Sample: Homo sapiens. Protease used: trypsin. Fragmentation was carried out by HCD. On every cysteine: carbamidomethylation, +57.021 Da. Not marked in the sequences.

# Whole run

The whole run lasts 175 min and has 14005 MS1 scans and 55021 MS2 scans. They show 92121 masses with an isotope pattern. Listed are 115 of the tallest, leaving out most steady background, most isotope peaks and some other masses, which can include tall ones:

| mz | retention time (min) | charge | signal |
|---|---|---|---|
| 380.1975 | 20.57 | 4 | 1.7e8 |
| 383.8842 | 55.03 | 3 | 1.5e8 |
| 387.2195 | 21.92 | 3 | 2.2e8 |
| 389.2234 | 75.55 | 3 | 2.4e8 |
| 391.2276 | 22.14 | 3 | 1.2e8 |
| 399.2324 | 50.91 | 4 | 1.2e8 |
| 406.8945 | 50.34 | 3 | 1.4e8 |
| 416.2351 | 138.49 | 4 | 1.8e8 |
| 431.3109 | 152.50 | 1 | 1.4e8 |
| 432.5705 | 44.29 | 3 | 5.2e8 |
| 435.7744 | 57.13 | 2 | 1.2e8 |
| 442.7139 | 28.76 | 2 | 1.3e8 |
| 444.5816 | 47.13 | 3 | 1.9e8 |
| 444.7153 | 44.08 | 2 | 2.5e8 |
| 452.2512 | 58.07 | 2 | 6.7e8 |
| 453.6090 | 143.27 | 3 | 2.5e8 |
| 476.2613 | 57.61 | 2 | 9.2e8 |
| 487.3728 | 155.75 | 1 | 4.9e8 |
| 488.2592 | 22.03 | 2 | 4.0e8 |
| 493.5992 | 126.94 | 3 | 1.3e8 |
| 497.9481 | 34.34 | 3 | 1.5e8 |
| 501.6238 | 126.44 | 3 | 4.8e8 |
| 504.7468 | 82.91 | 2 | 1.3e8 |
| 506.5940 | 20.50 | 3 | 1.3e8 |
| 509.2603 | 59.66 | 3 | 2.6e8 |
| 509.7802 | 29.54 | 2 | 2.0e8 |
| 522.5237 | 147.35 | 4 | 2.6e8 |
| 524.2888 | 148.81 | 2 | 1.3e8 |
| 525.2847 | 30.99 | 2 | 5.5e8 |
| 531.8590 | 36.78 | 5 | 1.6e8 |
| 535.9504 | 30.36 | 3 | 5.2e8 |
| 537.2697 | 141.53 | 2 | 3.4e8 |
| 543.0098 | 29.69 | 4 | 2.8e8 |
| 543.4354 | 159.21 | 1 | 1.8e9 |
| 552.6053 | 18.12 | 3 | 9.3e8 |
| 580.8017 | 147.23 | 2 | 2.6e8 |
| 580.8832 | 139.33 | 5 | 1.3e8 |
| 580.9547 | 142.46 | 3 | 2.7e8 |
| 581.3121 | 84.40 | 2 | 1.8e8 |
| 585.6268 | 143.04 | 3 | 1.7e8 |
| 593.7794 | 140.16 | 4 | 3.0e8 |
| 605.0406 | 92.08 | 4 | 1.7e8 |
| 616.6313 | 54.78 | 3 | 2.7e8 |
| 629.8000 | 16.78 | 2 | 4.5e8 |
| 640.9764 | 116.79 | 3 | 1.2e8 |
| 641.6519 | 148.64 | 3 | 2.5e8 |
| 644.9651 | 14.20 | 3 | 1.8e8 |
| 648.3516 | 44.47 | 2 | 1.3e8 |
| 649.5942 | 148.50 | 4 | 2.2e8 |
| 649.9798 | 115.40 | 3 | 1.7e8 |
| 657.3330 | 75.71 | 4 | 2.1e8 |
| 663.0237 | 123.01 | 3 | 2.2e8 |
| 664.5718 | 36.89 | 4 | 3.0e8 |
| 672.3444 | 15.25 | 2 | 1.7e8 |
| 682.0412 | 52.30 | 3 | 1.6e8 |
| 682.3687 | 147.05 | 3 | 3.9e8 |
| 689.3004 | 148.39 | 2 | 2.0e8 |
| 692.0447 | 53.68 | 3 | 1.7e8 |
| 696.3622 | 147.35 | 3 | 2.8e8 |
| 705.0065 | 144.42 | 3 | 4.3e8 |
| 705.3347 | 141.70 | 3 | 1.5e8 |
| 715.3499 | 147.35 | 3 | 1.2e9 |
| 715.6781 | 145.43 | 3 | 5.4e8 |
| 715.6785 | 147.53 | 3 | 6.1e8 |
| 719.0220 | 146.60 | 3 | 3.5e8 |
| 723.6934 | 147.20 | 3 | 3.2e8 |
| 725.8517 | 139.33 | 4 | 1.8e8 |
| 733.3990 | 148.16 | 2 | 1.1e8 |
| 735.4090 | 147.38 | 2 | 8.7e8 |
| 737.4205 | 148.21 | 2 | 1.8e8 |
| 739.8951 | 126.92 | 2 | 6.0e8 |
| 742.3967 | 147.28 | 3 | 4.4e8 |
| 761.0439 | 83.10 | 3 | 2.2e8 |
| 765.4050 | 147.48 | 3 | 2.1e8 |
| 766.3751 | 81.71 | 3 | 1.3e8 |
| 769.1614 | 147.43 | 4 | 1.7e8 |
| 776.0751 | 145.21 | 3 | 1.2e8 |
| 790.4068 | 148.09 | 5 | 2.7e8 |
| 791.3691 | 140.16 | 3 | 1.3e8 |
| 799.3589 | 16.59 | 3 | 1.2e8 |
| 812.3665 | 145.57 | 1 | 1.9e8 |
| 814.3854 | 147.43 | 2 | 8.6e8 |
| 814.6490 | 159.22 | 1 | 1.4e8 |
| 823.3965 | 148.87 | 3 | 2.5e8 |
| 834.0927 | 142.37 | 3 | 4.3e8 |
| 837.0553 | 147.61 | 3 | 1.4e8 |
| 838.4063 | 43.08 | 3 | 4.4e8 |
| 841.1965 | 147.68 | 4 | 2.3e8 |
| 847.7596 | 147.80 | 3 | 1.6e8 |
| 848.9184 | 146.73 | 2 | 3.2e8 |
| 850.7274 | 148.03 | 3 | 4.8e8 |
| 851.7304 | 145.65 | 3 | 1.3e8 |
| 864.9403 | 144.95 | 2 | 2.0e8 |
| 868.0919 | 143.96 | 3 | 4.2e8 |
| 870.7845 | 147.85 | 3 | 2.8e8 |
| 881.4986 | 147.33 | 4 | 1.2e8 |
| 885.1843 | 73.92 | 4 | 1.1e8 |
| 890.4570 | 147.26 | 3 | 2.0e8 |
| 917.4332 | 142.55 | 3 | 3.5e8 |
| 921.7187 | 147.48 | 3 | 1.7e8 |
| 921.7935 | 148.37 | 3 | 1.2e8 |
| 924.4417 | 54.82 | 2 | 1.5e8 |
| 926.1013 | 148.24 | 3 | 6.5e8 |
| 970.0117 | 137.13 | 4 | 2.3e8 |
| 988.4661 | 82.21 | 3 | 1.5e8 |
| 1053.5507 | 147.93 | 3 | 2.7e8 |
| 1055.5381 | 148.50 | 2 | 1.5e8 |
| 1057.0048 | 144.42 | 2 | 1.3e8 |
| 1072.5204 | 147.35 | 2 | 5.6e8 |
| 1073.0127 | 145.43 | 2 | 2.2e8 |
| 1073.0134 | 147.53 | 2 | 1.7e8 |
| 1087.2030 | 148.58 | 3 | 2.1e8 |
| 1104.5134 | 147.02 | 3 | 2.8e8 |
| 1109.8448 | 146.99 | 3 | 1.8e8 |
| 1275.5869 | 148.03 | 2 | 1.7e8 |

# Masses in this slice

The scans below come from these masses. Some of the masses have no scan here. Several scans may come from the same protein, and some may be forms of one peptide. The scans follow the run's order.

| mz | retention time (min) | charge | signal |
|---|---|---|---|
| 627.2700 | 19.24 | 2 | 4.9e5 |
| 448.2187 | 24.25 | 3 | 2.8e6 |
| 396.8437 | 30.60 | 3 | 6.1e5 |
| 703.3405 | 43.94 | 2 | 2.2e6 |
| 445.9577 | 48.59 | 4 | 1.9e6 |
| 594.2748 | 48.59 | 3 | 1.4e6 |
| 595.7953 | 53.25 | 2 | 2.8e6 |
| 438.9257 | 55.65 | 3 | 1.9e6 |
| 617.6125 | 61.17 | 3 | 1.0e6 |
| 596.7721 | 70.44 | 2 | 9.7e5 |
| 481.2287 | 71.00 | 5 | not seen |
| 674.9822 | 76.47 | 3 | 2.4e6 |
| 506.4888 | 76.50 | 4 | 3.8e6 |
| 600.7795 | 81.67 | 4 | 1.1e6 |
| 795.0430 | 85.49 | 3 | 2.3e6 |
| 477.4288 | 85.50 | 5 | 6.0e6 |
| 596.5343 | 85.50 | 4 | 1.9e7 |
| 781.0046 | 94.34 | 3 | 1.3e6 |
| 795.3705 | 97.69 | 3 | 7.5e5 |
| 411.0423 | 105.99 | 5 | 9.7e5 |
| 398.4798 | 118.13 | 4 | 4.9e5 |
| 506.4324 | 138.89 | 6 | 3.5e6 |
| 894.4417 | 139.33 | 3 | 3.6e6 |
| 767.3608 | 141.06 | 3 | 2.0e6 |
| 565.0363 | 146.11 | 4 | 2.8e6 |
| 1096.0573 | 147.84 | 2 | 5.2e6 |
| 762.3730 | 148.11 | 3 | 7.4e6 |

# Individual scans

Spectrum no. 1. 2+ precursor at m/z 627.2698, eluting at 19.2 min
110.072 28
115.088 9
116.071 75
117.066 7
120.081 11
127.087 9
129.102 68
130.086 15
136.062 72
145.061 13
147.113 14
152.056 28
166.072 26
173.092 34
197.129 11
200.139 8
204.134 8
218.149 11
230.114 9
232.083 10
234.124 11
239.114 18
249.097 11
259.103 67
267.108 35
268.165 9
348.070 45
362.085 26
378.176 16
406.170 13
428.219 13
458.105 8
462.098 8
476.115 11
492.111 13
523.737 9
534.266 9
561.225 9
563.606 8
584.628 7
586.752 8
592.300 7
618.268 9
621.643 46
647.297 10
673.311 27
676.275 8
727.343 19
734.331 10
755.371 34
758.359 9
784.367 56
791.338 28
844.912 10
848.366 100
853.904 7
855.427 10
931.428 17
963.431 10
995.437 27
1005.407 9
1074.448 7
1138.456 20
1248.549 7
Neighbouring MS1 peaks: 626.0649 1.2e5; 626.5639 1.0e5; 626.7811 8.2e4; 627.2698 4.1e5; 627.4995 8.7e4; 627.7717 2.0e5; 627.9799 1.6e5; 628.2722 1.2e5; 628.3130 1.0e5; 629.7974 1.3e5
Assignments: 116.071 is y1, 173.092 is y2, 230.114 is y3, 647.297 is y6, 734.331 is y7, 791.338 is y8, 848.366 is y9, 995.437 is y10, 145.061 is b2, 259.103 is b3, 406.170 is b4, 1138.456 is b12, 727.343 is y8-CH4SO, 784.367 is y9-CH4SO, 561.225 is b12-NH3^2, 117.066 is a2, 378.176 is a4, 618.268 is precursor-H2O^2, 120.081 is imm F
Best match: SGNFGGSRNM[Oxidation]GGP
Assignment confidence: 0.99

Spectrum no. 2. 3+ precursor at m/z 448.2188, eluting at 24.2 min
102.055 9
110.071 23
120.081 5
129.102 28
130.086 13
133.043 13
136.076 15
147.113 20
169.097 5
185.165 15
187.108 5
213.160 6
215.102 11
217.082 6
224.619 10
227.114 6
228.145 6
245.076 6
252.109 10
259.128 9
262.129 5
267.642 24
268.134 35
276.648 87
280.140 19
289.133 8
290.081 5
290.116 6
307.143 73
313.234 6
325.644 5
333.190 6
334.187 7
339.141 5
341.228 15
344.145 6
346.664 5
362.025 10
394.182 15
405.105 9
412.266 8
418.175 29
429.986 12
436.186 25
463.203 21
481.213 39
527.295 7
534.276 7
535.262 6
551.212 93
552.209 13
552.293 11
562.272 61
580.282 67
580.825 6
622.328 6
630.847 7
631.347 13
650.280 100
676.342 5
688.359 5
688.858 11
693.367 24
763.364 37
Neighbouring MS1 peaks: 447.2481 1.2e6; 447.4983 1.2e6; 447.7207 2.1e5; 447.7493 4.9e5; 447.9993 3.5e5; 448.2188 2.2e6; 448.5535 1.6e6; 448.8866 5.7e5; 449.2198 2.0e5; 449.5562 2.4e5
Assignments: 147.113 is y1, 307.143 is y2, 436.186 is y3, 551.212 is y4, 650.280 is y5, 325.644 is y5^2, 763.364 is y6, 280.140 is b3, 394.182 is b4, 481.213 is b5, 580.282 is b6, 693.367 is b7, 129.102 is y1-H2O, 130.086 is y1-NH3, 289.133 is y2-H2O, 290.116 is y2-NH3, 418.175 is y3-H2O, 262.129 is b3-H2O, 463.203 is b5-H2O, 562.272 is b6-H2O, 676.342 is b7-NH3, 169.097 is SV-H2O internal, 185.165 is VI-CO internal, 187.108 is SV internal, 213.160 is VI internal, 215.102 is VD internal, 217.082 is DE-CO internal, 245.076 is DE internal, 252.109 is HN internal, 290.081 is EC internal, 339.141 is HNS internal, 344.145 is VDE internal, 405.105 is DEC internal, 102.055 is imm E, 110.071 is imm H, 133.043 is imm C(cam)
Best match: AAHNSVIVDECK
Assignment confidence: 0.99

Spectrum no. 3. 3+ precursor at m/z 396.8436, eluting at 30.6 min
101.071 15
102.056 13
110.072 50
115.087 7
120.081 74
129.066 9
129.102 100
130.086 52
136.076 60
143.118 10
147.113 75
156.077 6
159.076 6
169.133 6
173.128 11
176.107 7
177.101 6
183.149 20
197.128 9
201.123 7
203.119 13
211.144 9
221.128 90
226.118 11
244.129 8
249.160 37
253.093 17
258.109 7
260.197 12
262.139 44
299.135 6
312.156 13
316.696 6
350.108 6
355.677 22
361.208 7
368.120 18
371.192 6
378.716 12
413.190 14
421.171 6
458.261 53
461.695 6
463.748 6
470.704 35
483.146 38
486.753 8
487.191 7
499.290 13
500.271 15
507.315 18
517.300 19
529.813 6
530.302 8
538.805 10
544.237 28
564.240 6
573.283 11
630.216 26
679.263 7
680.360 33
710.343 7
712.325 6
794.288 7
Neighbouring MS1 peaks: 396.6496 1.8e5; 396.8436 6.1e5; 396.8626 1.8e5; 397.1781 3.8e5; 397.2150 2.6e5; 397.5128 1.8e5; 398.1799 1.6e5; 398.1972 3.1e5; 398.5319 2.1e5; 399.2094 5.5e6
Assignments: 147.113 is y1, 262.139 is y2, 361.208 is y3, 458.261 is y4, 573.283 is y5, 710.343 is y6, 355.677 is y6^2, 413.190 is y7^2, 470.704 is y8^2, 544.237 is y9^2, 129.102 is y1-H2O, 130.086 is y1-NH3, 244.129 is y2-H2O, 461.695 is y8-H2O^2, 221.128 is a2, 169.133 is PV-CO internal, 197.128 is PV internal, 253.093 is DH internal, 312.156 is DPV internal, 368.120 is DDH internal, 483.146 is DDHD internal, 110.072 is imm H, 120.081 is imm F
Best match: TFDDHDPVDK
Assignment confidence: 0.99

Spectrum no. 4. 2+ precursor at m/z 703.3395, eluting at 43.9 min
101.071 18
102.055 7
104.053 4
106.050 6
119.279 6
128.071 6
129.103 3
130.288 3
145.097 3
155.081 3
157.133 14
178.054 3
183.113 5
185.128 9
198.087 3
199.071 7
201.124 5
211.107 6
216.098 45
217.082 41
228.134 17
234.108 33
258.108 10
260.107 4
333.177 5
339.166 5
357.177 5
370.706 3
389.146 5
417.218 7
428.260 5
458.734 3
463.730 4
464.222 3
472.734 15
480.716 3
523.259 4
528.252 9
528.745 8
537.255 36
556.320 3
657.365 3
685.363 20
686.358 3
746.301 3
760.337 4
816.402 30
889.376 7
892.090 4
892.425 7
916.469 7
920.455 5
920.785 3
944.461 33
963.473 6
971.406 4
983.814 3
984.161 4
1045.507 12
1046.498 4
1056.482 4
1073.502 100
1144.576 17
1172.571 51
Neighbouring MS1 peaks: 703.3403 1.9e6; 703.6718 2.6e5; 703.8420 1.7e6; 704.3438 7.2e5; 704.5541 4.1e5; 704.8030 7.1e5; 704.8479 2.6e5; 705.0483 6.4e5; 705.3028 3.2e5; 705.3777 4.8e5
Assignments: 106.050 is y1, 234.108 is y2, 333.177 is y3, 185.128 is b2, 428.260 is b4, 556.320 is b5, 685.363 is b6, 816.402 is b7, 944.461 is b8, 472.734 is b8^2, 1073.502 is b9, 537.255 is b9^2, 1172.571 is b10, 216.098 is y2-H2O, 217.082 is y2-NH3, 463.730 is b8-H2O^2, 464.222 is b8-NH3^2, 1056.482 is b9-NH3, 528.252 is b9-H2O^2, 528.745 is b9-NH3^2, 157.133 is a2, 657.365 is a6, 916.469 is a8, 1045.507 is a9, 1144.576 is a10, 183.113 is LS-H2O internal, 201.124 is LS internal, 228.134 is VQ internal, 258.108 is QE internal, 260.107 is MQ internal, 339.166 is QEV-H2O internal, 357.177 is QEV internal, 389.146 is QEM internal, 101.071 is imm Q, 102.055 is imm E, 104.053 is imm M
Best match: ALSRQEMQEVQS
Assignment confidence: 0.99

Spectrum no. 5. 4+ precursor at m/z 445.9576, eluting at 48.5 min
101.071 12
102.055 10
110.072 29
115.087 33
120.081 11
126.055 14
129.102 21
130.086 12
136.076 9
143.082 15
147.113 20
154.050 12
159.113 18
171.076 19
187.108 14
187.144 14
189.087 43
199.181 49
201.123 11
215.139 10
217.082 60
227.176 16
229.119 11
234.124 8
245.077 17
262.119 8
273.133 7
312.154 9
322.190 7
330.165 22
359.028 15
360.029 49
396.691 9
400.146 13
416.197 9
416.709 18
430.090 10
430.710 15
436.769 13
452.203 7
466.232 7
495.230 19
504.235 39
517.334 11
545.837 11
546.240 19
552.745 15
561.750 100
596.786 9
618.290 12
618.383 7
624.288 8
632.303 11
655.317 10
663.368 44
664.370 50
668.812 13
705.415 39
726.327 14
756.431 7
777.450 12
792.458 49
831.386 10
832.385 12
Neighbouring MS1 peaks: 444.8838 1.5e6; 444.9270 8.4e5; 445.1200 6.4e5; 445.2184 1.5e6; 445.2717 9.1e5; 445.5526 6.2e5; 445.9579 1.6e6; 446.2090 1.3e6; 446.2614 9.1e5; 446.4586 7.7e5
Assignments: 400.146 is y3, 655.317 is y5, 396.691 is y6^2, 504.235 is y8^2, 561.750 is y9^2, 618.290 is y10^2, 668.812 is y11^2, 726.327 is y12^2, 217.082 is b2, 330.165 is b3, 546.240 is b5, 245.077 is y2-H2O, 452.203 is y7-NH3^2, 495.230 is y8-H2O^2, 552.745 is y9-H2O^2, 312.154 is b3-H2O, 189.087 is a2, 101.071 is imm Q, 102.055 is imm E, 110.072 is imm H
Best match: SELDTIDSQHRVHED
Assignment confidence: 0.99

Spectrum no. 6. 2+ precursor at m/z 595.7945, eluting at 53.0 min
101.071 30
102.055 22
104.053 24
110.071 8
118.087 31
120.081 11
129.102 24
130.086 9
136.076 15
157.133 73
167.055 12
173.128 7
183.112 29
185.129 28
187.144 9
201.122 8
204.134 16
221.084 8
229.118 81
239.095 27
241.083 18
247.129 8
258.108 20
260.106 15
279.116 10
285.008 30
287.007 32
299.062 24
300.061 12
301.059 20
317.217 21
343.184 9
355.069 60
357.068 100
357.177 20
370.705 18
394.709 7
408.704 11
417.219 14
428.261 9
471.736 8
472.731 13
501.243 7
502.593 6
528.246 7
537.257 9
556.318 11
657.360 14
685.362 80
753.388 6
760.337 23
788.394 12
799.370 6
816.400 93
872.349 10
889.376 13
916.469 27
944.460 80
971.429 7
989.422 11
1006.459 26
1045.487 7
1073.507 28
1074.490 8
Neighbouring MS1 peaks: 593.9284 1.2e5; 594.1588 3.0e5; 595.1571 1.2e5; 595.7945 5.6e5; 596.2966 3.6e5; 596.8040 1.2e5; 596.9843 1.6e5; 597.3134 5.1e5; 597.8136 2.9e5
Relative to scan 4, this peptide measures about 215.09 Da lighter. Recurring here: scan 4's b4, b5, b6, b7, b8, b8^2, b9 and b9^2. Shifted by that mass: that scan's y3 to 118.087 (y1 here).
Assignments: 118.087 is y1, 247.129 is y2, 1006.459 is y8, 185.129 is b2, 428.261 is b4, 556.318 is b5, 685.362 is b6, 343.184 is b6^2, 816.400 is b7, 408.704 is b7^2, 944.460 is b8, 472.731 is b8^2, 1073.507 is b9, 537.257 is b9^2, 229.118 is y2-H2O, 357.177 is y3-H2O, 989.422 is y8-NH3, 799.370 is b7-NH3, 528.246 is b9-H2O^2, 157.133 is a2, 916.469 is a8, 173.128 is LS-CO internal, 183.112 is LS-H2O internal, 201.122 is LS internal, 258.108 is QE internal, 260.106 is MQ internal, 501.243 is SRQE internal, 101.071 is imm Q, 102.055 is imm E, 104.053 is imm M
Best match: ALSRQEMQEV
Assignment confidence: 0.99

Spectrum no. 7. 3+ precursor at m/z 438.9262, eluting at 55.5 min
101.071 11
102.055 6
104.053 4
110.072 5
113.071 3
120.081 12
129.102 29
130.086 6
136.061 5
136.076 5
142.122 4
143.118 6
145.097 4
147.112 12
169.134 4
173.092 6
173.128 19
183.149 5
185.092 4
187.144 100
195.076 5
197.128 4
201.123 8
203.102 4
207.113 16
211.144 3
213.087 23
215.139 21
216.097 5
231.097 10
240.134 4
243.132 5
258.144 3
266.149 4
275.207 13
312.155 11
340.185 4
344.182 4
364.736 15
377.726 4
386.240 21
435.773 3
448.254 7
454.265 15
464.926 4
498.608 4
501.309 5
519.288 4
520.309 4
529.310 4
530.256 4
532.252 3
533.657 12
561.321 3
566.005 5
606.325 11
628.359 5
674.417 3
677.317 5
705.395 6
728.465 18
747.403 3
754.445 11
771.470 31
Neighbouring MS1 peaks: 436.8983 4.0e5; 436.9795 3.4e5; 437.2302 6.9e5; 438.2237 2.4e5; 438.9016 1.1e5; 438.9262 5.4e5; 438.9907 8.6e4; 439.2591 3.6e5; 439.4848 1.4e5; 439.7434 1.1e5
Assignments: 147.112 is y1, 275.207 is y2, 674.417 is y5, 771.470 is y6, 386.240 is y6^2, 435.773 is y7^2, 215.139 is b2, 344.182 is b3, 129.102 is y1-H2O, 130.086 is y1-NH3, 377.726 is y6-NH3^2, 197.128 is b2-H2O, 187.144 is a2, 340.185 is PLE internal, 102.055 is imm E
Best match: TLETVPLER[Deamidated]KK
Assignment confidence: 0.85

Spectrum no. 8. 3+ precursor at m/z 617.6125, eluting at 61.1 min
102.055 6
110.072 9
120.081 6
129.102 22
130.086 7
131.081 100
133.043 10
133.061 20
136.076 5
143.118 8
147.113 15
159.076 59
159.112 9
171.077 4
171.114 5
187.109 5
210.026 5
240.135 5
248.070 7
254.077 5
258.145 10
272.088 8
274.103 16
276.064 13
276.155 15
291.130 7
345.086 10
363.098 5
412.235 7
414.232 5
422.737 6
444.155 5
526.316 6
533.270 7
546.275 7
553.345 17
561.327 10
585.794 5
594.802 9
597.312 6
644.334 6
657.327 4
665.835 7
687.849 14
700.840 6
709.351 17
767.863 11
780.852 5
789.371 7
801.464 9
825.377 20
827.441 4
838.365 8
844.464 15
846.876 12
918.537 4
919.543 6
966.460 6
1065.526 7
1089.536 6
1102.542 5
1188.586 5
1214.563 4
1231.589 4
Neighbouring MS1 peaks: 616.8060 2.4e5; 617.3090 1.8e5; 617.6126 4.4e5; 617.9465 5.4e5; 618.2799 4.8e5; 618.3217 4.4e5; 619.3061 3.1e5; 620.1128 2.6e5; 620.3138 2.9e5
Assignments: 147.113 is y1, 276.155 is y2, 561.327 is y4, 844.464 is y6, 422.737 is y6^2, 1102.542 is y8, 1231.589 is y9, 665.835 is y10^2, 709.351 is y11^2, 789.371 is y12^2, 846.876 is y13^2, 159.076 is b2, 274.103 is b3, 129.102 is y1-H2O, 130.086 is y1-NH3, 258.145 is y2-H2O, 827.441 is y6-NH3, 1214.563 is y9-NH3, 657.327 is y10-NH3^2, 700.840 is y11-NH3^2, 780.852 is y12-NH3^2, 838.365 is y13-NH3^2, 131.081 is a2, 159.112 is SV-CO internal, 187.109 is SV internal, 248.070 is CS internal, 276.064 is DC internal, 345.086 is DCS-H2O internal, 363.098 is DCS internal, 412.235 is PWK internal, 102.055 is imm E, 133.043 is imm C(cam)
Best match: SADCSVEEEPWKR[Deamidated]EK
Assignment confidence: 0.85

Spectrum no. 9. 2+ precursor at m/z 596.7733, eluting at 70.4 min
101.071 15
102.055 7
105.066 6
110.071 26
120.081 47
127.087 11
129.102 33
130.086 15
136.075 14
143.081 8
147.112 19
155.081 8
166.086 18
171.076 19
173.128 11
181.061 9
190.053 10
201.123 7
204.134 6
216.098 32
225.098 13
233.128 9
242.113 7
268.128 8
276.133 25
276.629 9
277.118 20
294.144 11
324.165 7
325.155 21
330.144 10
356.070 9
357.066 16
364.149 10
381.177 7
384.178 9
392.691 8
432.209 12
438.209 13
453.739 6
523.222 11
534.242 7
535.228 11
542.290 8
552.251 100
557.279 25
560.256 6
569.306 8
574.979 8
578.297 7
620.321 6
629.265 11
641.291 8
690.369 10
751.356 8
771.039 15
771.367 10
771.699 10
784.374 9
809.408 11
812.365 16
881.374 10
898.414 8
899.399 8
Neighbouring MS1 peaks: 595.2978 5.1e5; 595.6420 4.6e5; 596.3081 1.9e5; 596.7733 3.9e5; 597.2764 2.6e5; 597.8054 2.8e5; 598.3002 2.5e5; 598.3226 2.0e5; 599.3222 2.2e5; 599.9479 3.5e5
Assignments: 166.086 is y1, 294.144 is y2, 381.177 is y3, 641.291 is y5, 225.098 is b2, 324.165 is b3, 438.209 is b4, 552.251 is b5, 276.629 is b5^2, 325.155 is b6^2, 812.365 is b7, 899.399 is b8, 276.133 is y2-H2O, 277.118 is y2-NH3, 364.149 is y3-NH3, 534.242 is b5-H2O, 535.228 is b5-NH3, 784.374 is a7, 216.098 is SQ internal, 101.071 is imm Q, 110.071 is imm H, 120.081 is imm F, 136.075 is imm Y
Best match: HSVNNPYSQF
Assignment confidence: 0.99

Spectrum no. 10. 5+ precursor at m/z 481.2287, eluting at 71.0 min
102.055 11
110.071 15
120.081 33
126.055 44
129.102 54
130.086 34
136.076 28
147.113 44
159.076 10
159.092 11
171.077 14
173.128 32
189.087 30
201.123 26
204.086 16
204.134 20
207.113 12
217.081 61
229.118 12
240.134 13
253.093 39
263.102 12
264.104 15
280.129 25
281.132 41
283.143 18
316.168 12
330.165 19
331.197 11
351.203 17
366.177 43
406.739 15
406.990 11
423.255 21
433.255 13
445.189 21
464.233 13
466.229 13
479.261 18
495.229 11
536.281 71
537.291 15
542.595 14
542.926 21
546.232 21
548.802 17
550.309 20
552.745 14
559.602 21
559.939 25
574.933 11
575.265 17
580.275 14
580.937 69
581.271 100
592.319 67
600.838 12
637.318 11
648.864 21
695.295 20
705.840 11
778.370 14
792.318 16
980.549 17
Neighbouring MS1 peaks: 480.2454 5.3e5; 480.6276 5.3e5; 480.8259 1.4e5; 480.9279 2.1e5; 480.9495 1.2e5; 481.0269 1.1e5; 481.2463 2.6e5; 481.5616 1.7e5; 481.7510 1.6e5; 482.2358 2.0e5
Assignments: 147.113 is y1, 637.318 is y5, 705.840 is y11^2, 542.595 is y13^3, 580.937 is y14^3, 217.081 is b2, 330.165 is b3, 445.189 is b4, 546.232 is b5, 129.102 is y1-H2O, 130.086 is y1-NH3, 331.197 is y3-CH4SO, 189.087 is a2, 366.177 is VHE internal, 102.055 is imm E, 110.071 is imm H, 542.926 is y13^3 M+1, 581.271 is y14^3 M+1
Best match: SELDTIDSQHRVHEDIEM[Oxidation]TK at M+3
Assignment confidence: 0.90

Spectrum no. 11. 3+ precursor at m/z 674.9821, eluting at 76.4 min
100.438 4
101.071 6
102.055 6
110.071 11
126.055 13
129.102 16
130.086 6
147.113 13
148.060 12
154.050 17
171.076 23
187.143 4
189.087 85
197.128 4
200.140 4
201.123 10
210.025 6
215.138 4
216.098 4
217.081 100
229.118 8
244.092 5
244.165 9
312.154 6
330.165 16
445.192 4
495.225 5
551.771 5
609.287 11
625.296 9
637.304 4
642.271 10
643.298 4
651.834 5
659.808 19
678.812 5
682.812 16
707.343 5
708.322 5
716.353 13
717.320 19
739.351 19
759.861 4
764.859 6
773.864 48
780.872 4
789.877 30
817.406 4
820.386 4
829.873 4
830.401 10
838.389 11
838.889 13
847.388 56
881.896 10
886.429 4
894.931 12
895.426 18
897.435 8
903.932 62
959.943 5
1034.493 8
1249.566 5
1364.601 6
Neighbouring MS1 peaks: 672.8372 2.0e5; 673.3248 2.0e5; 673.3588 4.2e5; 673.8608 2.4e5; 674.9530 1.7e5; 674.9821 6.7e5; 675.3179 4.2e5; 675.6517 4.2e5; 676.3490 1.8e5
Compared with scan 5, this peptide measures about 242.12 Da heavier. The peaks in common include scan 5's b2 and b3. Shifted by that mass, divided by the ion's charge: scan 5's y3 to 642.271 (y5 here), y5 to 897.435 (y7 here), y8^2 to 625.296 (y10^2 here), y9^2 to 682.812 (y11^2 here), y10^2 to 739.351 (y12^2 here).
Assignments: 148.060 is y1, 642.271 is y5, 897.435 is y7, 1034.493 is y8, 625.296 is y10^2, 1364.601 is y11, 682.812 is y11^2, 739.351 is y12^2, 789.877 is y13^2, 847.388 is y14^2, 903.932 is y15^2, 217.081 is b2, 330.165 is b3, 445.192 is b4, 759.861 is b13^2, 881.896 is b15^2, 780.872 is y13-H2O^2, 838.389 is y14-H2O^2, 838.889 is y14-NH3^2, 894.931 is y15-H2O^2, 895.426 is y15-NH3^2, 959.943 is y16-NH3^2, 312.154 is b3-H2O, 189.087 is a2, 187.143 is TI-CO internal, 197.128 is TI-H2O internal, 201.123 is LD-CO internal, 215.138 is TI internal, 216.098 is SQ internal, 229.118 is LD internal, 101.071 is imm Q, 102.055 is imm E, 110.071 is imm H
Best match: SELDTIDSQHRVHEDIE
Assignment confidence: 0.99

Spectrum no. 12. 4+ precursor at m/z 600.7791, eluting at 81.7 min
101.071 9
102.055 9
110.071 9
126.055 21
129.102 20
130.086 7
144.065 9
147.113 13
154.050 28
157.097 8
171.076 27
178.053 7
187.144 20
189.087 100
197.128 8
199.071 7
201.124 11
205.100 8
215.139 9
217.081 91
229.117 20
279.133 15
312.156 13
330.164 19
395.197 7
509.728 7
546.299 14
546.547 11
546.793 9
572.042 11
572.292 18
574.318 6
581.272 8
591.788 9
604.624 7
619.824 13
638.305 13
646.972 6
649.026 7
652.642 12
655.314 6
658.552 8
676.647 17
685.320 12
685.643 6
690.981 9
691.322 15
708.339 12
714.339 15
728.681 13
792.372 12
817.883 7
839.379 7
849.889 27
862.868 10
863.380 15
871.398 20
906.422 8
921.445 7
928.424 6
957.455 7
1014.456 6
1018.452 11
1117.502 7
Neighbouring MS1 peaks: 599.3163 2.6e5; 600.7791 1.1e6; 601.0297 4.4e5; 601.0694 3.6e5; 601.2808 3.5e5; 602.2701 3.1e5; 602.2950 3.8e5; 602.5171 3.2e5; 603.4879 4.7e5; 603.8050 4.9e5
Against scan 11, the neutral mass is about 377.16 Da heavier. The peaks in common include scan 11's b2 and b3. Shifted by that mass, divided by the ion's charge: that scan's y11^2 to 871.398 (y14^2 here).
Assignments: 147.113 is y1, 395.197 is y3, 1018.452 is y8, 509.728 is y8^2, 1117.502 is y9, 871.398 is y14^2, 581.272 is y14^3, 652.642 is y16^3, 690.981 is y17^3, 728.681 is y18^3, 217.081 is b2, 330.164 is b3, 129.102 is y1-H2O, 130.086 is y1-NH3, 863.380 is y7-H2O, 862.868 is y14-NH3^2, 199.071 is b2-H2O, 312.156 is b3-H2O, 189.087 is a2, 187.144 is TI-CO internal, 197.128 is TI-H2O internal, 201.124 is LD-CO internal, 215.139 is TI internal, 229.117 is LD internal, 101.071 is imm Q, 102.055 is imm E, 110.071 is imm H
Best match: SELDTIDSQHR[Deamidated]VHEDIEM[Oxidation]TK
Assignment confidence: 0.70
Also possible: SELDTIDSQ[Deamidated]HRVHEDIEM[Oxidation]TK, probability 0.15

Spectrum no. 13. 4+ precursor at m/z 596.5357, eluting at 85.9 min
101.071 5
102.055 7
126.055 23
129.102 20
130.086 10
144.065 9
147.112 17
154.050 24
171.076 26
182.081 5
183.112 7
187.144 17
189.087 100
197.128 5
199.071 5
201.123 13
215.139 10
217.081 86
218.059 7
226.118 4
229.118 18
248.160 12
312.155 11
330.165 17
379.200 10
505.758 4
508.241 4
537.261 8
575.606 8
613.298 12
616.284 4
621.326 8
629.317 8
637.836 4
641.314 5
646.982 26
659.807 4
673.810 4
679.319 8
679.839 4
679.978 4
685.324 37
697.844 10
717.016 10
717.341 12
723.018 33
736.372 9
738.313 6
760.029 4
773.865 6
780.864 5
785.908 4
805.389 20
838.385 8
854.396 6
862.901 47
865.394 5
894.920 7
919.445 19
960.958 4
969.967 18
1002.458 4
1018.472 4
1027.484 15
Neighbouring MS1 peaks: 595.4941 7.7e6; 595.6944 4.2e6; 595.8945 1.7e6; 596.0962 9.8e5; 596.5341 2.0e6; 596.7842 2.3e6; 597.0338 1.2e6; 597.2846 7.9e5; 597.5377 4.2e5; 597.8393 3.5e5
Relative to scan 11, this peptide measures about 360.19 Da heavier. Recurring here: scan 11's b2 and b3. Moved by the same mass, divided by the ion's charge: that scan's y1 to 508.241 (y4 here), y5 to 1002.458 (y8 here), y10^2 to 805.389 (y13^2 here), y11^2 to 862.901 (y14^2 here), y12^2 to 919.445 (y15^2 here).
Assignments: 147.112 is y1, 248.160 is y2, 379.200 is y3, 508.241 is y4, 621.326 is y5, 865.394 is y7, 1002.458 is y8, 629.317 is y10^2, 697.844 is y11^2, 805.389 is y13^2, 537.261 is y13^3, 862.901 is y14^2, 575.606 is y14^3, 919.445 is y15^2, 613.298 is y15^3, 969.967 is y16^2, 646.982 is y16^3, 1027.484 is y17^2, 685.324 is y17^3, 723.018 is y18^3, 217.081 is b2, 330.165 is b3, 129.102 is y1-H2O, 130.086 is y1-NH3, 854.396 is y14-NH3^2, 960.958 is y16-H2O^2, 1018.472 is y17-H2O^2, 199.071 is b2-H2O, 312.155 is b3-H2O, 641.314 is b6-H2O, 189.087 is a2, 187.144 is TI-CO internal, 197.128 is TI-H2O internal, 201.123 is LD-CO internal, 215.139 is TI internal, 229.118 is LD internal, 101.071 is imm Q, 102.055 is imm E
Best match: SELDTIDSQHRVHEDIEMTK
Assignment confidence: 0.99

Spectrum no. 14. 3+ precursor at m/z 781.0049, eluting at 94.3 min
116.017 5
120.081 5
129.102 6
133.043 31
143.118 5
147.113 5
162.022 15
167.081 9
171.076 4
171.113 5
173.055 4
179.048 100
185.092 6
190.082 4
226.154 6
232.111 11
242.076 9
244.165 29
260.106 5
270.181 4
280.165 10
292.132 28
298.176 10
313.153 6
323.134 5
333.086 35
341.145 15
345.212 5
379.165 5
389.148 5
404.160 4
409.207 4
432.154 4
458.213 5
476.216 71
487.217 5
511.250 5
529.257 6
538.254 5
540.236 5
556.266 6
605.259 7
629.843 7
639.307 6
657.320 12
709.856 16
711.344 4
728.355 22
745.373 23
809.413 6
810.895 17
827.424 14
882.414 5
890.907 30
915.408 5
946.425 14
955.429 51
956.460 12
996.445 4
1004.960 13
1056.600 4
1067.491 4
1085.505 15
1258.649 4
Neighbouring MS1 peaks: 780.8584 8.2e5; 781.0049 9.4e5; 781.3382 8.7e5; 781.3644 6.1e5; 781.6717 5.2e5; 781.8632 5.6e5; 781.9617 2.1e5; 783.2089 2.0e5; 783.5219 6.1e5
Assignments: 147.113 is y1, 244.165 is y2, 345.212 is y3, 629.843 is y12^2, 709.856 is y13^2, 745.373 is y14^2, 810.895 is y15^2, 890.907 is y16^2, 955.429 is y17^2, 1004.960 is y18^2, 173.055 is b2, 333.086 is b3, 432.154 is b4, 129.102 is y1-H2O, 226.154 is y2-H2O, 946.425 is y17-H2O^2, 996.445 is y18-NH3^2, 404.160 is a4, 389.148 is CVE internal, 133.043 is imm C(cam)
Best match: GDCVECMACSDNTVRAGLTPK
Assignment confidence: 0.99
Probably co-isolated: AVTEGAQAVEEPSIC (2+), giving 171.113 is b2, 179.048 is y1, 292.132 is y2, 379.165 is y3, 476.216 is y4, 529.257 is b6, 605.259 is y5, 657.320 is b7, 728.355 is b8, 827.424 is b9, 956.460 is b10, 1085.505 is b11

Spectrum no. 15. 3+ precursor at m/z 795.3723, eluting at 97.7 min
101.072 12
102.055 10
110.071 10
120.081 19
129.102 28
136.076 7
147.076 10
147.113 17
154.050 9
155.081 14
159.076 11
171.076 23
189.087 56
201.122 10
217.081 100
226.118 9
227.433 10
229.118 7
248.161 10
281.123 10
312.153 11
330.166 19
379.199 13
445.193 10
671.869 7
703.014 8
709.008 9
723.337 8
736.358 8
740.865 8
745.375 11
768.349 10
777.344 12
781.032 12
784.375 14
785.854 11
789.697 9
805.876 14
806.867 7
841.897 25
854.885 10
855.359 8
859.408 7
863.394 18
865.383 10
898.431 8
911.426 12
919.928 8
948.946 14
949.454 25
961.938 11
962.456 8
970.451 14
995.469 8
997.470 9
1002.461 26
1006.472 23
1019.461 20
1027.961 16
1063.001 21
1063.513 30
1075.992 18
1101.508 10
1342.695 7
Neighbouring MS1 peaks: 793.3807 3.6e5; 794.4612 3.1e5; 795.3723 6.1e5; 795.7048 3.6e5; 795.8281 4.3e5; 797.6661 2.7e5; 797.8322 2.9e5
Against scan 13, the neutral mass is about 0.98 Da heavier. The peaks in common include that scan's b2, b3, y1, y2, y3, y7 and y8. Moved by the same mass, divided by the ion's charge: that scan's y13^2 to 805.876, y14^2 to 863.394, y15^2 to 919.928, y16^2 to 970.451, y17^2 to 1027.961.
Assignments: 147.113 is y1, 248.161 is y2, 379.199 is y3, 736.358 is y6, 865.383 is y7, 1002.461 is y8, 1101.508 is y9, 805.876 is y13^2, 863.394 is y14^2, 919.928 is y15^2, 970.451 is y16^2, 1027.961 is y17^2, 217.081 is b2, 330.166 is b3, 445.193 is b4, 129.102 is y1-H2O, 854.885 is y14-NH3^2, 911.426 is y15-NH3^2, 961.938 is y16-NH3^2, 1019.461 is y17-NH3^2, 1075.992 is y18-NH3^2, 312.153 is b3-H2O, 189.087 is a2, 789.697 is precursor-NH3^3, 201.122 is LD-CO internal, 229.118 is LD internal, 101.072 is imm Q, 102.055 is imm E, 110.071 is imm H
Best match: SELDTIDSQHR[Deamidated]VHEDIEMTK
Assignment confidence: 0.70
Also possible: SELDTIDSQ[Deamidated]HRVHEDIEMTK, probability 0.15

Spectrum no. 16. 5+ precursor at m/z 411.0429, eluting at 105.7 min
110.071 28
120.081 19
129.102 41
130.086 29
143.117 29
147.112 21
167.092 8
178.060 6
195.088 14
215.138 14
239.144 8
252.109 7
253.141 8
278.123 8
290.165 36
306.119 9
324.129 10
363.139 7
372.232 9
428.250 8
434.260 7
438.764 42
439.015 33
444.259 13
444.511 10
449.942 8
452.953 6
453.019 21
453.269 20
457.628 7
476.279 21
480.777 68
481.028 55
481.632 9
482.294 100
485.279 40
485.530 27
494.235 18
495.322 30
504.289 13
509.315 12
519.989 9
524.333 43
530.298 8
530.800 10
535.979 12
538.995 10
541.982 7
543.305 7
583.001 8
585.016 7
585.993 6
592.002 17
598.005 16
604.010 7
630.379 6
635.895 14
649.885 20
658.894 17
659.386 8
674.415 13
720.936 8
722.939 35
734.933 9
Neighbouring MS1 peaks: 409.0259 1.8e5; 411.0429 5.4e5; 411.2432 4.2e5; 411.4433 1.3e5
Assignments: 147.112 is y1, 428.250 is y4, 674.415 is y12^2, 449.942 is y12^3, 722.939 is y13^2, 482.294 is y13^3, 519.989 is y14^3, 538.995 is y15^3, 494.235 is b5, 541.982 is b15^3, 129.102 is y1-H2O, 130.086 is y1-NH3, 630.379 is y11-NH3^2, 215.138 is a2, 252.109 is GHG internal, 306.119 is EGH-H2O internal, 324.129 is EGH internal, 110.071 is imm H
Best match: LEGHGLPANLPRRLVPPSK
Assignment confidence: 0.90

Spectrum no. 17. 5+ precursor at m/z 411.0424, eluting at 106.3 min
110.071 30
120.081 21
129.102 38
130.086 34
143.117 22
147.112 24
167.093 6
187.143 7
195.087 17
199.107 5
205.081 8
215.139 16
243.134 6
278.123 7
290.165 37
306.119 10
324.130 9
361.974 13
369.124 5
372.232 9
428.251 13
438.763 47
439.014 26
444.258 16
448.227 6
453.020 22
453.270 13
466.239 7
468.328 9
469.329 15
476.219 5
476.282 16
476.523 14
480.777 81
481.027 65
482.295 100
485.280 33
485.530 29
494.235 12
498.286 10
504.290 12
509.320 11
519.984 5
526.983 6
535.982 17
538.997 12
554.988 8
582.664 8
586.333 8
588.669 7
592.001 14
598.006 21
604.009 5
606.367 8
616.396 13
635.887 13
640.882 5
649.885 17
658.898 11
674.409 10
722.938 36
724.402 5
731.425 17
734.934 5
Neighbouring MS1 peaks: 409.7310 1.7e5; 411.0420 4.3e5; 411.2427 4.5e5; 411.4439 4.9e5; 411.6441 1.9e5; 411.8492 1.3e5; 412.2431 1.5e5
The same precursor as scan 16. The peaks in common include scan 16's b5, y1, y4, y12^2, y13^2, y13^3, y14^3 and y15^3.
Assignments: 147.112 is y1, 428.251 is y4, 674.409 is y12^2, 722.938 is y13^2, 482.295 is y13^3, 519.984 is y14^3, 538.997 is y15^3, 243.134 is b2, 494.235 is b5, 129.102 is y1-H2O, 130.086 is y1-NH3, 476.219 is b5-H2O, 215.139 is a2, 466.239 is a5, 306.119 is EGH-H2O internal, 324.130 is EGH internal, 110.071 is imm H
Best match: LEGHGLPANLPRRLVPPSK
Assignment confidence: 0.90

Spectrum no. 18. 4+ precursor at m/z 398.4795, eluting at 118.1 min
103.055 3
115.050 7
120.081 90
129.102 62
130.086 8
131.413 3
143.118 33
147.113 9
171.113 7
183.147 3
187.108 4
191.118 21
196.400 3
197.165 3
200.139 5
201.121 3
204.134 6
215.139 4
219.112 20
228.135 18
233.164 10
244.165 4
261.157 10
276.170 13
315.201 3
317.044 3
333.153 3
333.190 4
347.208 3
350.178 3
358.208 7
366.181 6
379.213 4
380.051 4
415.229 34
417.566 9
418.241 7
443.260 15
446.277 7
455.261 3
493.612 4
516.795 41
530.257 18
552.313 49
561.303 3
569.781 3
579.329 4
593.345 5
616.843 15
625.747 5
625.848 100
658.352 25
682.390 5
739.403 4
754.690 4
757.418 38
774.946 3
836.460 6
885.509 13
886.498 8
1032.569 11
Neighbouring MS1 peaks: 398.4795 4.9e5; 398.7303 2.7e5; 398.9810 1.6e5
Assignments: 147.113 is y1, 204.134 is y2, 261.157 is y3, 358.208 is y4, 415.229 is y5, 530.257 is y6, 658.352 is y7, 757.418 is y8, 379.213 is y8^2, 885.509 is y9, 443.260 is y9^2, 516.795 is y10^2, 552.313 is y11^2, 625.848 is y12^2, 417.566 is y12^3, 682.390 is y13^2, 455.261 is y13^3, 739.403 is y15^2, 171.113 is b2, 228.135 is b3, 129.102 is y1-H2O, 130.086 is y1-NH3, 187.108 is y2-NH3, 616.843 is y12-H2O^2, 143.118 is a2, 200.139 is a3, 115.050 is GG internal, 191.118 is FA-CO internal, 219.112 is FA internal, 276.170 is FK internal, 347.208 is AFK internal, 366.181 is FAF internal, 446.277 is AFKV internal, 120.081 is imm F
Best match: IGGIFAFKVKDGPGGK
Assignment confidence: 0.99

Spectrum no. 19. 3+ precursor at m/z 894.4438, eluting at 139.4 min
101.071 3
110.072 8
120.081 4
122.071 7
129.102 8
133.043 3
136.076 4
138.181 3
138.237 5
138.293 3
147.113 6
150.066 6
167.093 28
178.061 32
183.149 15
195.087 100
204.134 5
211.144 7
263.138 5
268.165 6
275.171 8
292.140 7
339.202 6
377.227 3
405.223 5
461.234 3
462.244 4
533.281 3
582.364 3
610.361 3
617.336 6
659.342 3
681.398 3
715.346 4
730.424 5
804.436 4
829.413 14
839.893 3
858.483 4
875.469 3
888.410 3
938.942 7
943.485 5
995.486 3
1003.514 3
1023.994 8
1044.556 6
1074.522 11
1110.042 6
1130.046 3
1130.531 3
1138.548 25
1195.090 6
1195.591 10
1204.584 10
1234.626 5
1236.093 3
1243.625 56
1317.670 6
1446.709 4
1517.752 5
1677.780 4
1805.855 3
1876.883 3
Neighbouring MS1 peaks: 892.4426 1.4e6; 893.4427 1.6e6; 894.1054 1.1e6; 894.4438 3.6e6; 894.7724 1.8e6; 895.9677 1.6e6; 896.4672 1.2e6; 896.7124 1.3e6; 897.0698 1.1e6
Assignments: 147.113 is y1, 204.134 is y2, 275.171 is y3, 461.234 is y5, 617.336 is y6, 730.424 is y7, 858.483 is y8, 1044.556 is y9, 1204.584 is y10, 1317.670 is y11, 659.342 is y11^2, 1446.709 is y12, 1517.752 is y13, 1677.780 is y14, 1805.855 is y15, 1876.883 is y16, 938.942 is y16^2, 995.486 is y17^2, 1023.994 is y18^2, 1074.522 is y19^2, 1110.042 is y20^2, 1138.548 is y21^2, 1195.090 is y22^2, 1243.625 is y23^2, 829.413 is y23^3, 195.087 is b2, 292.140 is b3, 405.223 is b4, 462.244 is b5, 533.281 is b6, 804.436 is b9, 875.469 is b10, 129.102 is y1-H2O, 715.346 is y12-NH3^2, 1130.046 is b21-H2O^2, 1130.531 is b21-NH3^2, 167.093 is a2, 377.227 is a4, 183.149 is PL-CO internal, 211.144 is PL internal, 268.165 is PLG internal, 339.202 is PLGA internal, 101.071 is imm Q, 110.072 is imm H, 133.043 is imm C(cam), 1195.591 is y22^2 M+1
Best match: GHPLGATGLAQCAELCWQLRGEAGK at M+1
Assignment confidence: 0.99

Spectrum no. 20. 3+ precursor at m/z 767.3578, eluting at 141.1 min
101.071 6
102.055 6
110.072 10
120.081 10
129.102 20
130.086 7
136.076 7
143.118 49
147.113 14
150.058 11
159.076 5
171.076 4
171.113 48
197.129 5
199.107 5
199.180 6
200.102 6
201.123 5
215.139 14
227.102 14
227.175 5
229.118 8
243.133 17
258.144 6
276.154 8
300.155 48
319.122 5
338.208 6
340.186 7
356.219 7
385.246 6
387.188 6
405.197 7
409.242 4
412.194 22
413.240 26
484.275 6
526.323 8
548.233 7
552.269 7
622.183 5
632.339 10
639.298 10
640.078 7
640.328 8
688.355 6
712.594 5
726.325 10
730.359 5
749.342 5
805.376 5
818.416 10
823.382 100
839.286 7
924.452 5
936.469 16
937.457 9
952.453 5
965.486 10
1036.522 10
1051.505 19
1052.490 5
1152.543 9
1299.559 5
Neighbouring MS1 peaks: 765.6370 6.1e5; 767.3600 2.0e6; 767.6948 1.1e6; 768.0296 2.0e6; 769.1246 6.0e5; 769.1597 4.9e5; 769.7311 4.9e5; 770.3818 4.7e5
Assignments: 147.113 is y1, 276.154 is y2, 405.197 is y3, 552.269 is y4, 639.298 is y5, 726.325 is y6, 823.382 is y7, 412.194 is y7^2, 936.469 is y8, 1051.505 is y9, 1152.543 is y10, 1299.559 is y11, 171.113 is b2, 300.155 is b3, 413.240 is b4, 526.323 is b5, 129.102 is y1-H2O, 130.086 is y1-NH3, 258.144 is y2-H2O, 387.188 is y3-H2O, 805.376 is y7-H2O, 143.118 is a2, 385.246 is a4, 199.180 is IL-CO internal, 200.102 is AQ internal, 201.123 is VE-CO internal, 215.139 is EI-CO internal, 227.175 is IL internal, 229.118 is VE internal, 243.133 is EI internal, 338.208 is EIL-H2O internal, 356.219 is EIL internal, 548.233 is PSSFE internal, 101.071 is imm Q, 102.055 is imm E, 120.081 is imm F
Best match: AVEILAQEM[Oxidation]M[Oxidation]TDLPSSFEEK
Assignment confidence: 0.99

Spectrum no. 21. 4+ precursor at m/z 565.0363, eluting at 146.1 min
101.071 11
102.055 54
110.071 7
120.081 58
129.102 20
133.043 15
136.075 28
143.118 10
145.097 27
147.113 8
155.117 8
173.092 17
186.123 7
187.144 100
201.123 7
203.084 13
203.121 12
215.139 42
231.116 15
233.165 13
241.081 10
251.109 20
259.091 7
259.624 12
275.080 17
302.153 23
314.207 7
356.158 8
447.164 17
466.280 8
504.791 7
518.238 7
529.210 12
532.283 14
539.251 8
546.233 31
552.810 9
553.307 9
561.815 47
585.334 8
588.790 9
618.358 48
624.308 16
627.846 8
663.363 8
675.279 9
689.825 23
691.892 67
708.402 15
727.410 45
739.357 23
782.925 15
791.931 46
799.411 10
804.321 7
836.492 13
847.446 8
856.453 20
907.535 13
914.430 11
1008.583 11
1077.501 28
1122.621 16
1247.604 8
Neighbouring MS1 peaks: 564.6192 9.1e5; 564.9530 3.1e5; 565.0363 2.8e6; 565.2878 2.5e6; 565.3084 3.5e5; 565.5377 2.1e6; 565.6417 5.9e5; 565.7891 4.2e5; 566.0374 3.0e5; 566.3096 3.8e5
Assignments: 147.113 is y1, 466.280 is y3, 708.402 is y5, 836.492 is y6, 907.535 is y7, 1008.583 is y8, 504.791 is y8^2, 1122.621 is y9, 561.815 is y9^2, 618.358 is y10^2, 691.892 is y11^2, 727.410 is y12^2, 791.931 is y13^2, 856.453 is y14^2, 173.092 is b2, 447.164 is b4, 546.233 is b5, 675.279 is b6, 804.321 is b7, 129.102 is y1-H2O, 552.810 is y9-H2O^2, 553.307 is y9-NH3^2, 782.925 is y13-H2O^2, 847.446 is y14-H2O^2, 529.210 is b5-NH3, 145.097 is a2, 518.238 is a5, 241.081 is EE-H2O internal, 259.091 is EE internal, 275.080 is CN internal, 102.055 is imm E, 120.081 is imm F, 133.043 is imm C(cam), 136.075 is imm Y
Best match: TACNVEEAFINTAKEIYRK
Assignment confidence: 0.99
Probably co-isolated: TLVMAVYDFDRFSK (3+), giving 215.139 is b2, 314.207 is b3, 799.411 is y6, 914.430 is y7, 1077.501 is y8, 1247.604 is y10

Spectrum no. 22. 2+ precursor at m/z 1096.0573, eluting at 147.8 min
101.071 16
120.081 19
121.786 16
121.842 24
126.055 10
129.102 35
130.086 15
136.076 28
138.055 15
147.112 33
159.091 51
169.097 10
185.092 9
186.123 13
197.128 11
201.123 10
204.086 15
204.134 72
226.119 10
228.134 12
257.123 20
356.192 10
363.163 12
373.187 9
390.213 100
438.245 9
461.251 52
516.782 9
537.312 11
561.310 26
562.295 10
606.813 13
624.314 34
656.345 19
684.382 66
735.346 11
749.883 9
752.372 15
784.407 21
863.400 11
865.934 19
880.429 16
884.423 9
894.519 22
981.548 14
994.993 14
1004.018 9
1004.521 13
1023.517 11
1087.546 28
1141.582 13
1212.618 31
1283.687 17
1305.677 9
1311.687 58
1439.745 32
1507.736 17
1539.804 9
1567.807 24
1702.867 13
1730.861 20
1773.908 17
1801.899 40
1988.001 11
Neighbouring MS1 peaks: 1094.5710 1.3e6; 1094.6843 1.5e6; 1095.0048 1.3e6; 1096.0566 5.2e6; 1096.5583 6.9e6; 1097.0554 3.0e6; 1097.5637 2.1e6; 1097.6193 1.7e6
Assignments: 147.112 is y1, 204.134 is y2, 390.213 is y3, 461.251 is y4, 624.314 is y5, 752.372 is y6, 880.429 is y7, 1507.736 is y13, 1004.018 is y17^2, 185.092 is b2, 438.245 is b4, 537.312 is b5, 684.382 is b6, 894.519 is b8, 981.548 is b9, 1141.582 is b10, 1212.618 is b11, 606.813 is b11^2, 1311.687 is b12, 656.345 is b12^2, 1439.745 is b13, 1567.807 is b14, 784.407 is b14^2, 1730.861 is b15, 865.934 is b15^2, 1801.899 is b16, 129.102 is y1-H2O, 130.086 is y1-NH3, 186.123 is y2-H2O, 373.187 is y3-NH3, 735.346 is y6-NH3, 863.400 is y7-NH3, 562.295 is b10-H2O^2, 1283.687 is a12, 1539.804 is a14, 1702.867 is a15, 1773.908 is a16, 1087.546 is precursor-NH3^2, 169.097 is AP internal, 201.123 is LS internal, 228.134 is VQ internal, 257.123 is QQ internal, 356.192 is VQQ internal, 363.163 is QYA internal, 101.071 is imm Q, 120.081 is imm F, 136.076 is imm Y, 159.091 is imm W, 1004.521 is y17^2 M+1
Best match: [Acetyl]-AAPRVFPLSCAVQQYAWGK
Assignment confidence: 0.99

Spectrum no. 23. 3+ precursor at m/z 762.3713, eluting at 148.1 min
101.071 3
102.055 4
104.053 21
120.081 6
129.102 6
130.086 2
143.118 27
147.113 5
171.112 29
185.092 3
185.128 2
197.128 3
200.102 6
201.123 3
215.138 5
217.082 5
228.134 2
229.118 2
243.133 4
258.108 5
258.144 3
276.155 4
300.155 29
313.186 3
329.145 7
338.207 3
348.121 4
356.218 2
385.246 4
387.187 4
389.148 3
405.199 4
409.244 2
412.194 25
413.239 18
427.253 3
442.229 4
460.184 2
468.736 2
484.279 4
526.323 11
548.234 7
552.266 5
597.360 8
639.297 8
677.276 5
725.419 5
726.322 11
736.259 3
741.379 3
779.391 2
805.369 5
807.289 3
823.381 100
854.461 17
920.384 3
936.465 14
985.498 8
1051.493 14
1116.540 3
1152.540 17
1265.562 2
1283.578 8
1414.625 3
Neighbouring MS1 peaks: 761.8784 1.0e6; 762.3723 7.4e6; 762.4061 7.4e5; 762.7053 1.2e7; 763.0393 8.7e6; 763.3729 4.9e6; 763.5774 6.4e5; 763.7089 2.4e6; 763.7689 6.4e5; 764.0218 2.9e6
Assignments: 147.113 is y1, 276.155 is y2, 405.199 is y3, 552.266 is y4, 639.297 is y5, 726.322 is y6, 823.381 is y7, 412.194 is y7^2, 936.465 is y8, 468.736 is y8^2, 1051.493 is y9, 1152.540 is y10, 1283.578 is y11, 171.112 is b2, 300.155 is b3, 413.239 is b4, 526.323 is b5, 597.360 is b6, 725.419 is b7, 854.461 is b8, 129.102 is y1-H2O, 130.086 is y1-NH3, 258.144 is y2-H2O, 387.187 is y3-H2O, 805.369 is y7-H2O, 1265.562 is y11-H2O, 143.118 is a2, 385.246 is a4, 185.092 is PS internal, 185.128 is LA internal, 200.102 is AQ internal, 201.123 is VE-CO internal, 215.138 is EI-CO internal, 217.082 is TD internal, 229.118 is VE internal, 243.133 is EI internal, 258.108 is QE internal, 313.186 is LAQ internal, 329.145 is AQE internal, 338.207 is EIL-H2O internal, 348.121 is MTD internal, 356.218 is EIL internal, 427.253 is EILA internal, 442.229 is LAQE internal, 548.234 is PSSFE internal, 677.276 is PSSFEE internal, 101.071 is imm Q, 102.055 is imm E, 104.053 is imm M, 120.081 is imm F
Best match: AVEILAQEM[Oxidation]MTDLPSSFEEK at M+1
Assignment confidence: 0.60
Also possible: AVEILAQEMM[Oxidation]TDLPSSFEEK at M+1, probability 0.25

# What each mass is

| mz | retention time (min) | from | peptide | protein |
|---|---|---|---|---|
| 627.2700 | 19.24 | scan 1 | SGNFGGSRNM[Oxidation]GGP | HNRNPA2B1 |
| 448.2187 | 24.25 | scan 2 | AAHNSVIVDECK | SLC1A2 |
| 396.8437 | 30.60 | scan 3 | TFDDHDPVDK | HNRNPA2B1 |
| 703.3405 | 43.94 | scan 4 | ALSRQEMQEVQS | HNRNPA2B1 |
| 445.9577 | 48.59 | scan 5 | SELDTIDSQHRVHED | SLC1A2 |
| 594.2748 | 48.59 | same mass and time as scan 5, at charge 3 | SELDTIDSQHRVHED | SLC1A2 |
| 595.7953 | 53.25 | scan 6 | ALSRQEMQEV | HNRNPA2B1 |
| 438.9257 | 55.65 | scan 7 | TLETVPLER[Deamidated]KK | HNRNPA2B1 |
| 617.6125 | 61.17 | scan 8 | SADCSVEEEPWKR[Deamidated]EK | SLC1A2 |
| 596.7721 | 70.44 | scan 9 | HSVNNPYSQF | SCP2 |
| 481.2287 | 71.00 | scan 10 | SELDTIDSQHRVHEDIEM[Oxidation]TK at M+3 | SLC1A2 |
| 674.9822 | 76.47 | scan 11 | SELDTIDSQHRVHEDIE | SLC1A2 |
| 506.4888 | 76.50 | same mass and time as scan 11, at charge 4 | SELDTIDSQHRVHEDIE | SLC1A2 |
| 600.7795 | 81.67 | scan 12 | SELDTIDSQHR[Deamidated]VHEDIEM[Oxidation]TK (site uncertain) | SLC1A2 |
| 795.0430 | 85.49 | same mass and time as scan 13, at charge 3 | SELDTIDSQHRVHEDIEMTK | SLC1A2 |
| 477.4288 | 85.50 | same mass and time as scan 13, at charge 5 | SELDTIDSQHRVHEDIEMTK | SLC1A2 |
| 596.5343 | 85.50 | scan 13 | SELDTIDSQHRVHEDIEMTK | SLC1A2 |
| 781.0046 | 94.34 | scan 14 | GDCVECMACSDNTVRAGLTPK | MPI |
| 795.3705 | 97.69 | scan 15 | SELDTIDSQHR[Deamidated]VHEDIEMTK (site uncertain) | SLC1A2 |
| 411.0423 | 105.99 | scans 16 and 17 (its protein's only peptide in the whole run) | LEGHGLPANLPRRLVPPSK | EHD2 (rests on one peptide) |
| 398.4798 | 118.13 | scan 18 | IGGIFAFKVKDGPGGK | SCP2 |
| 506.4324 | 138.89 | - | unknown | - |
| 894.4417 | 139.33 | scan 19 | GHPLGATGLAQCAELCWQLRGEAGK at M+1 | SCP2 |
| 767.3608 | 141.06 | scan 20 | AVEILAQEM[Oxidation]M[Oxidation]TDLPSSFEEK | SCP2 |
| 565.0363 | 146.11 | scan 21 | TACNVEEAFINTAKEIYRK | RAB2B |
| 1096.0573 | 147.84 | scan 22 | [Acetyl]-AAPRVFPLSCAVQQYAWGK | MPI |
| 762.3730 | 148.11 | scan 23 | AVEILAQEM[Oxidation]MTDLPSSFEEK at M+1 (site uncertain) | SCP2 |

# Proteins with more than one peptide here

- Scans 1, 3, 4, 6 and 7: 5 peptides of Heterogeneous nuclear ribonucleoproteins A2/B1 (HNRNPA2B1, P22626). These scans cover residues 4-14, 159-168, 187-198 and 318-330 of its 353 residues.
- Scans 2, 5, 8, 10, 11, 12, 13 and 15: 5 peptides of Excitatory amino acid transporter 2 (SLC1A2, P43004). These scans cover residues 499-518, 540-551 and 560-574 of its 574 residues.
- Scans 9, 18, 19, 20 and 23: 4 peptides of Sterol carrier protein 2 (SCP2, P22307). These scans cover residues 191-200, 251-270, 354-378 and 455-470 of its 547 residues.
- Scans 14 and 22: 2 peptides of Mannose-6-phosphate isomerase (MPI, P34949). These scans cover residues 2-20 and 281-301 of its 423 residues.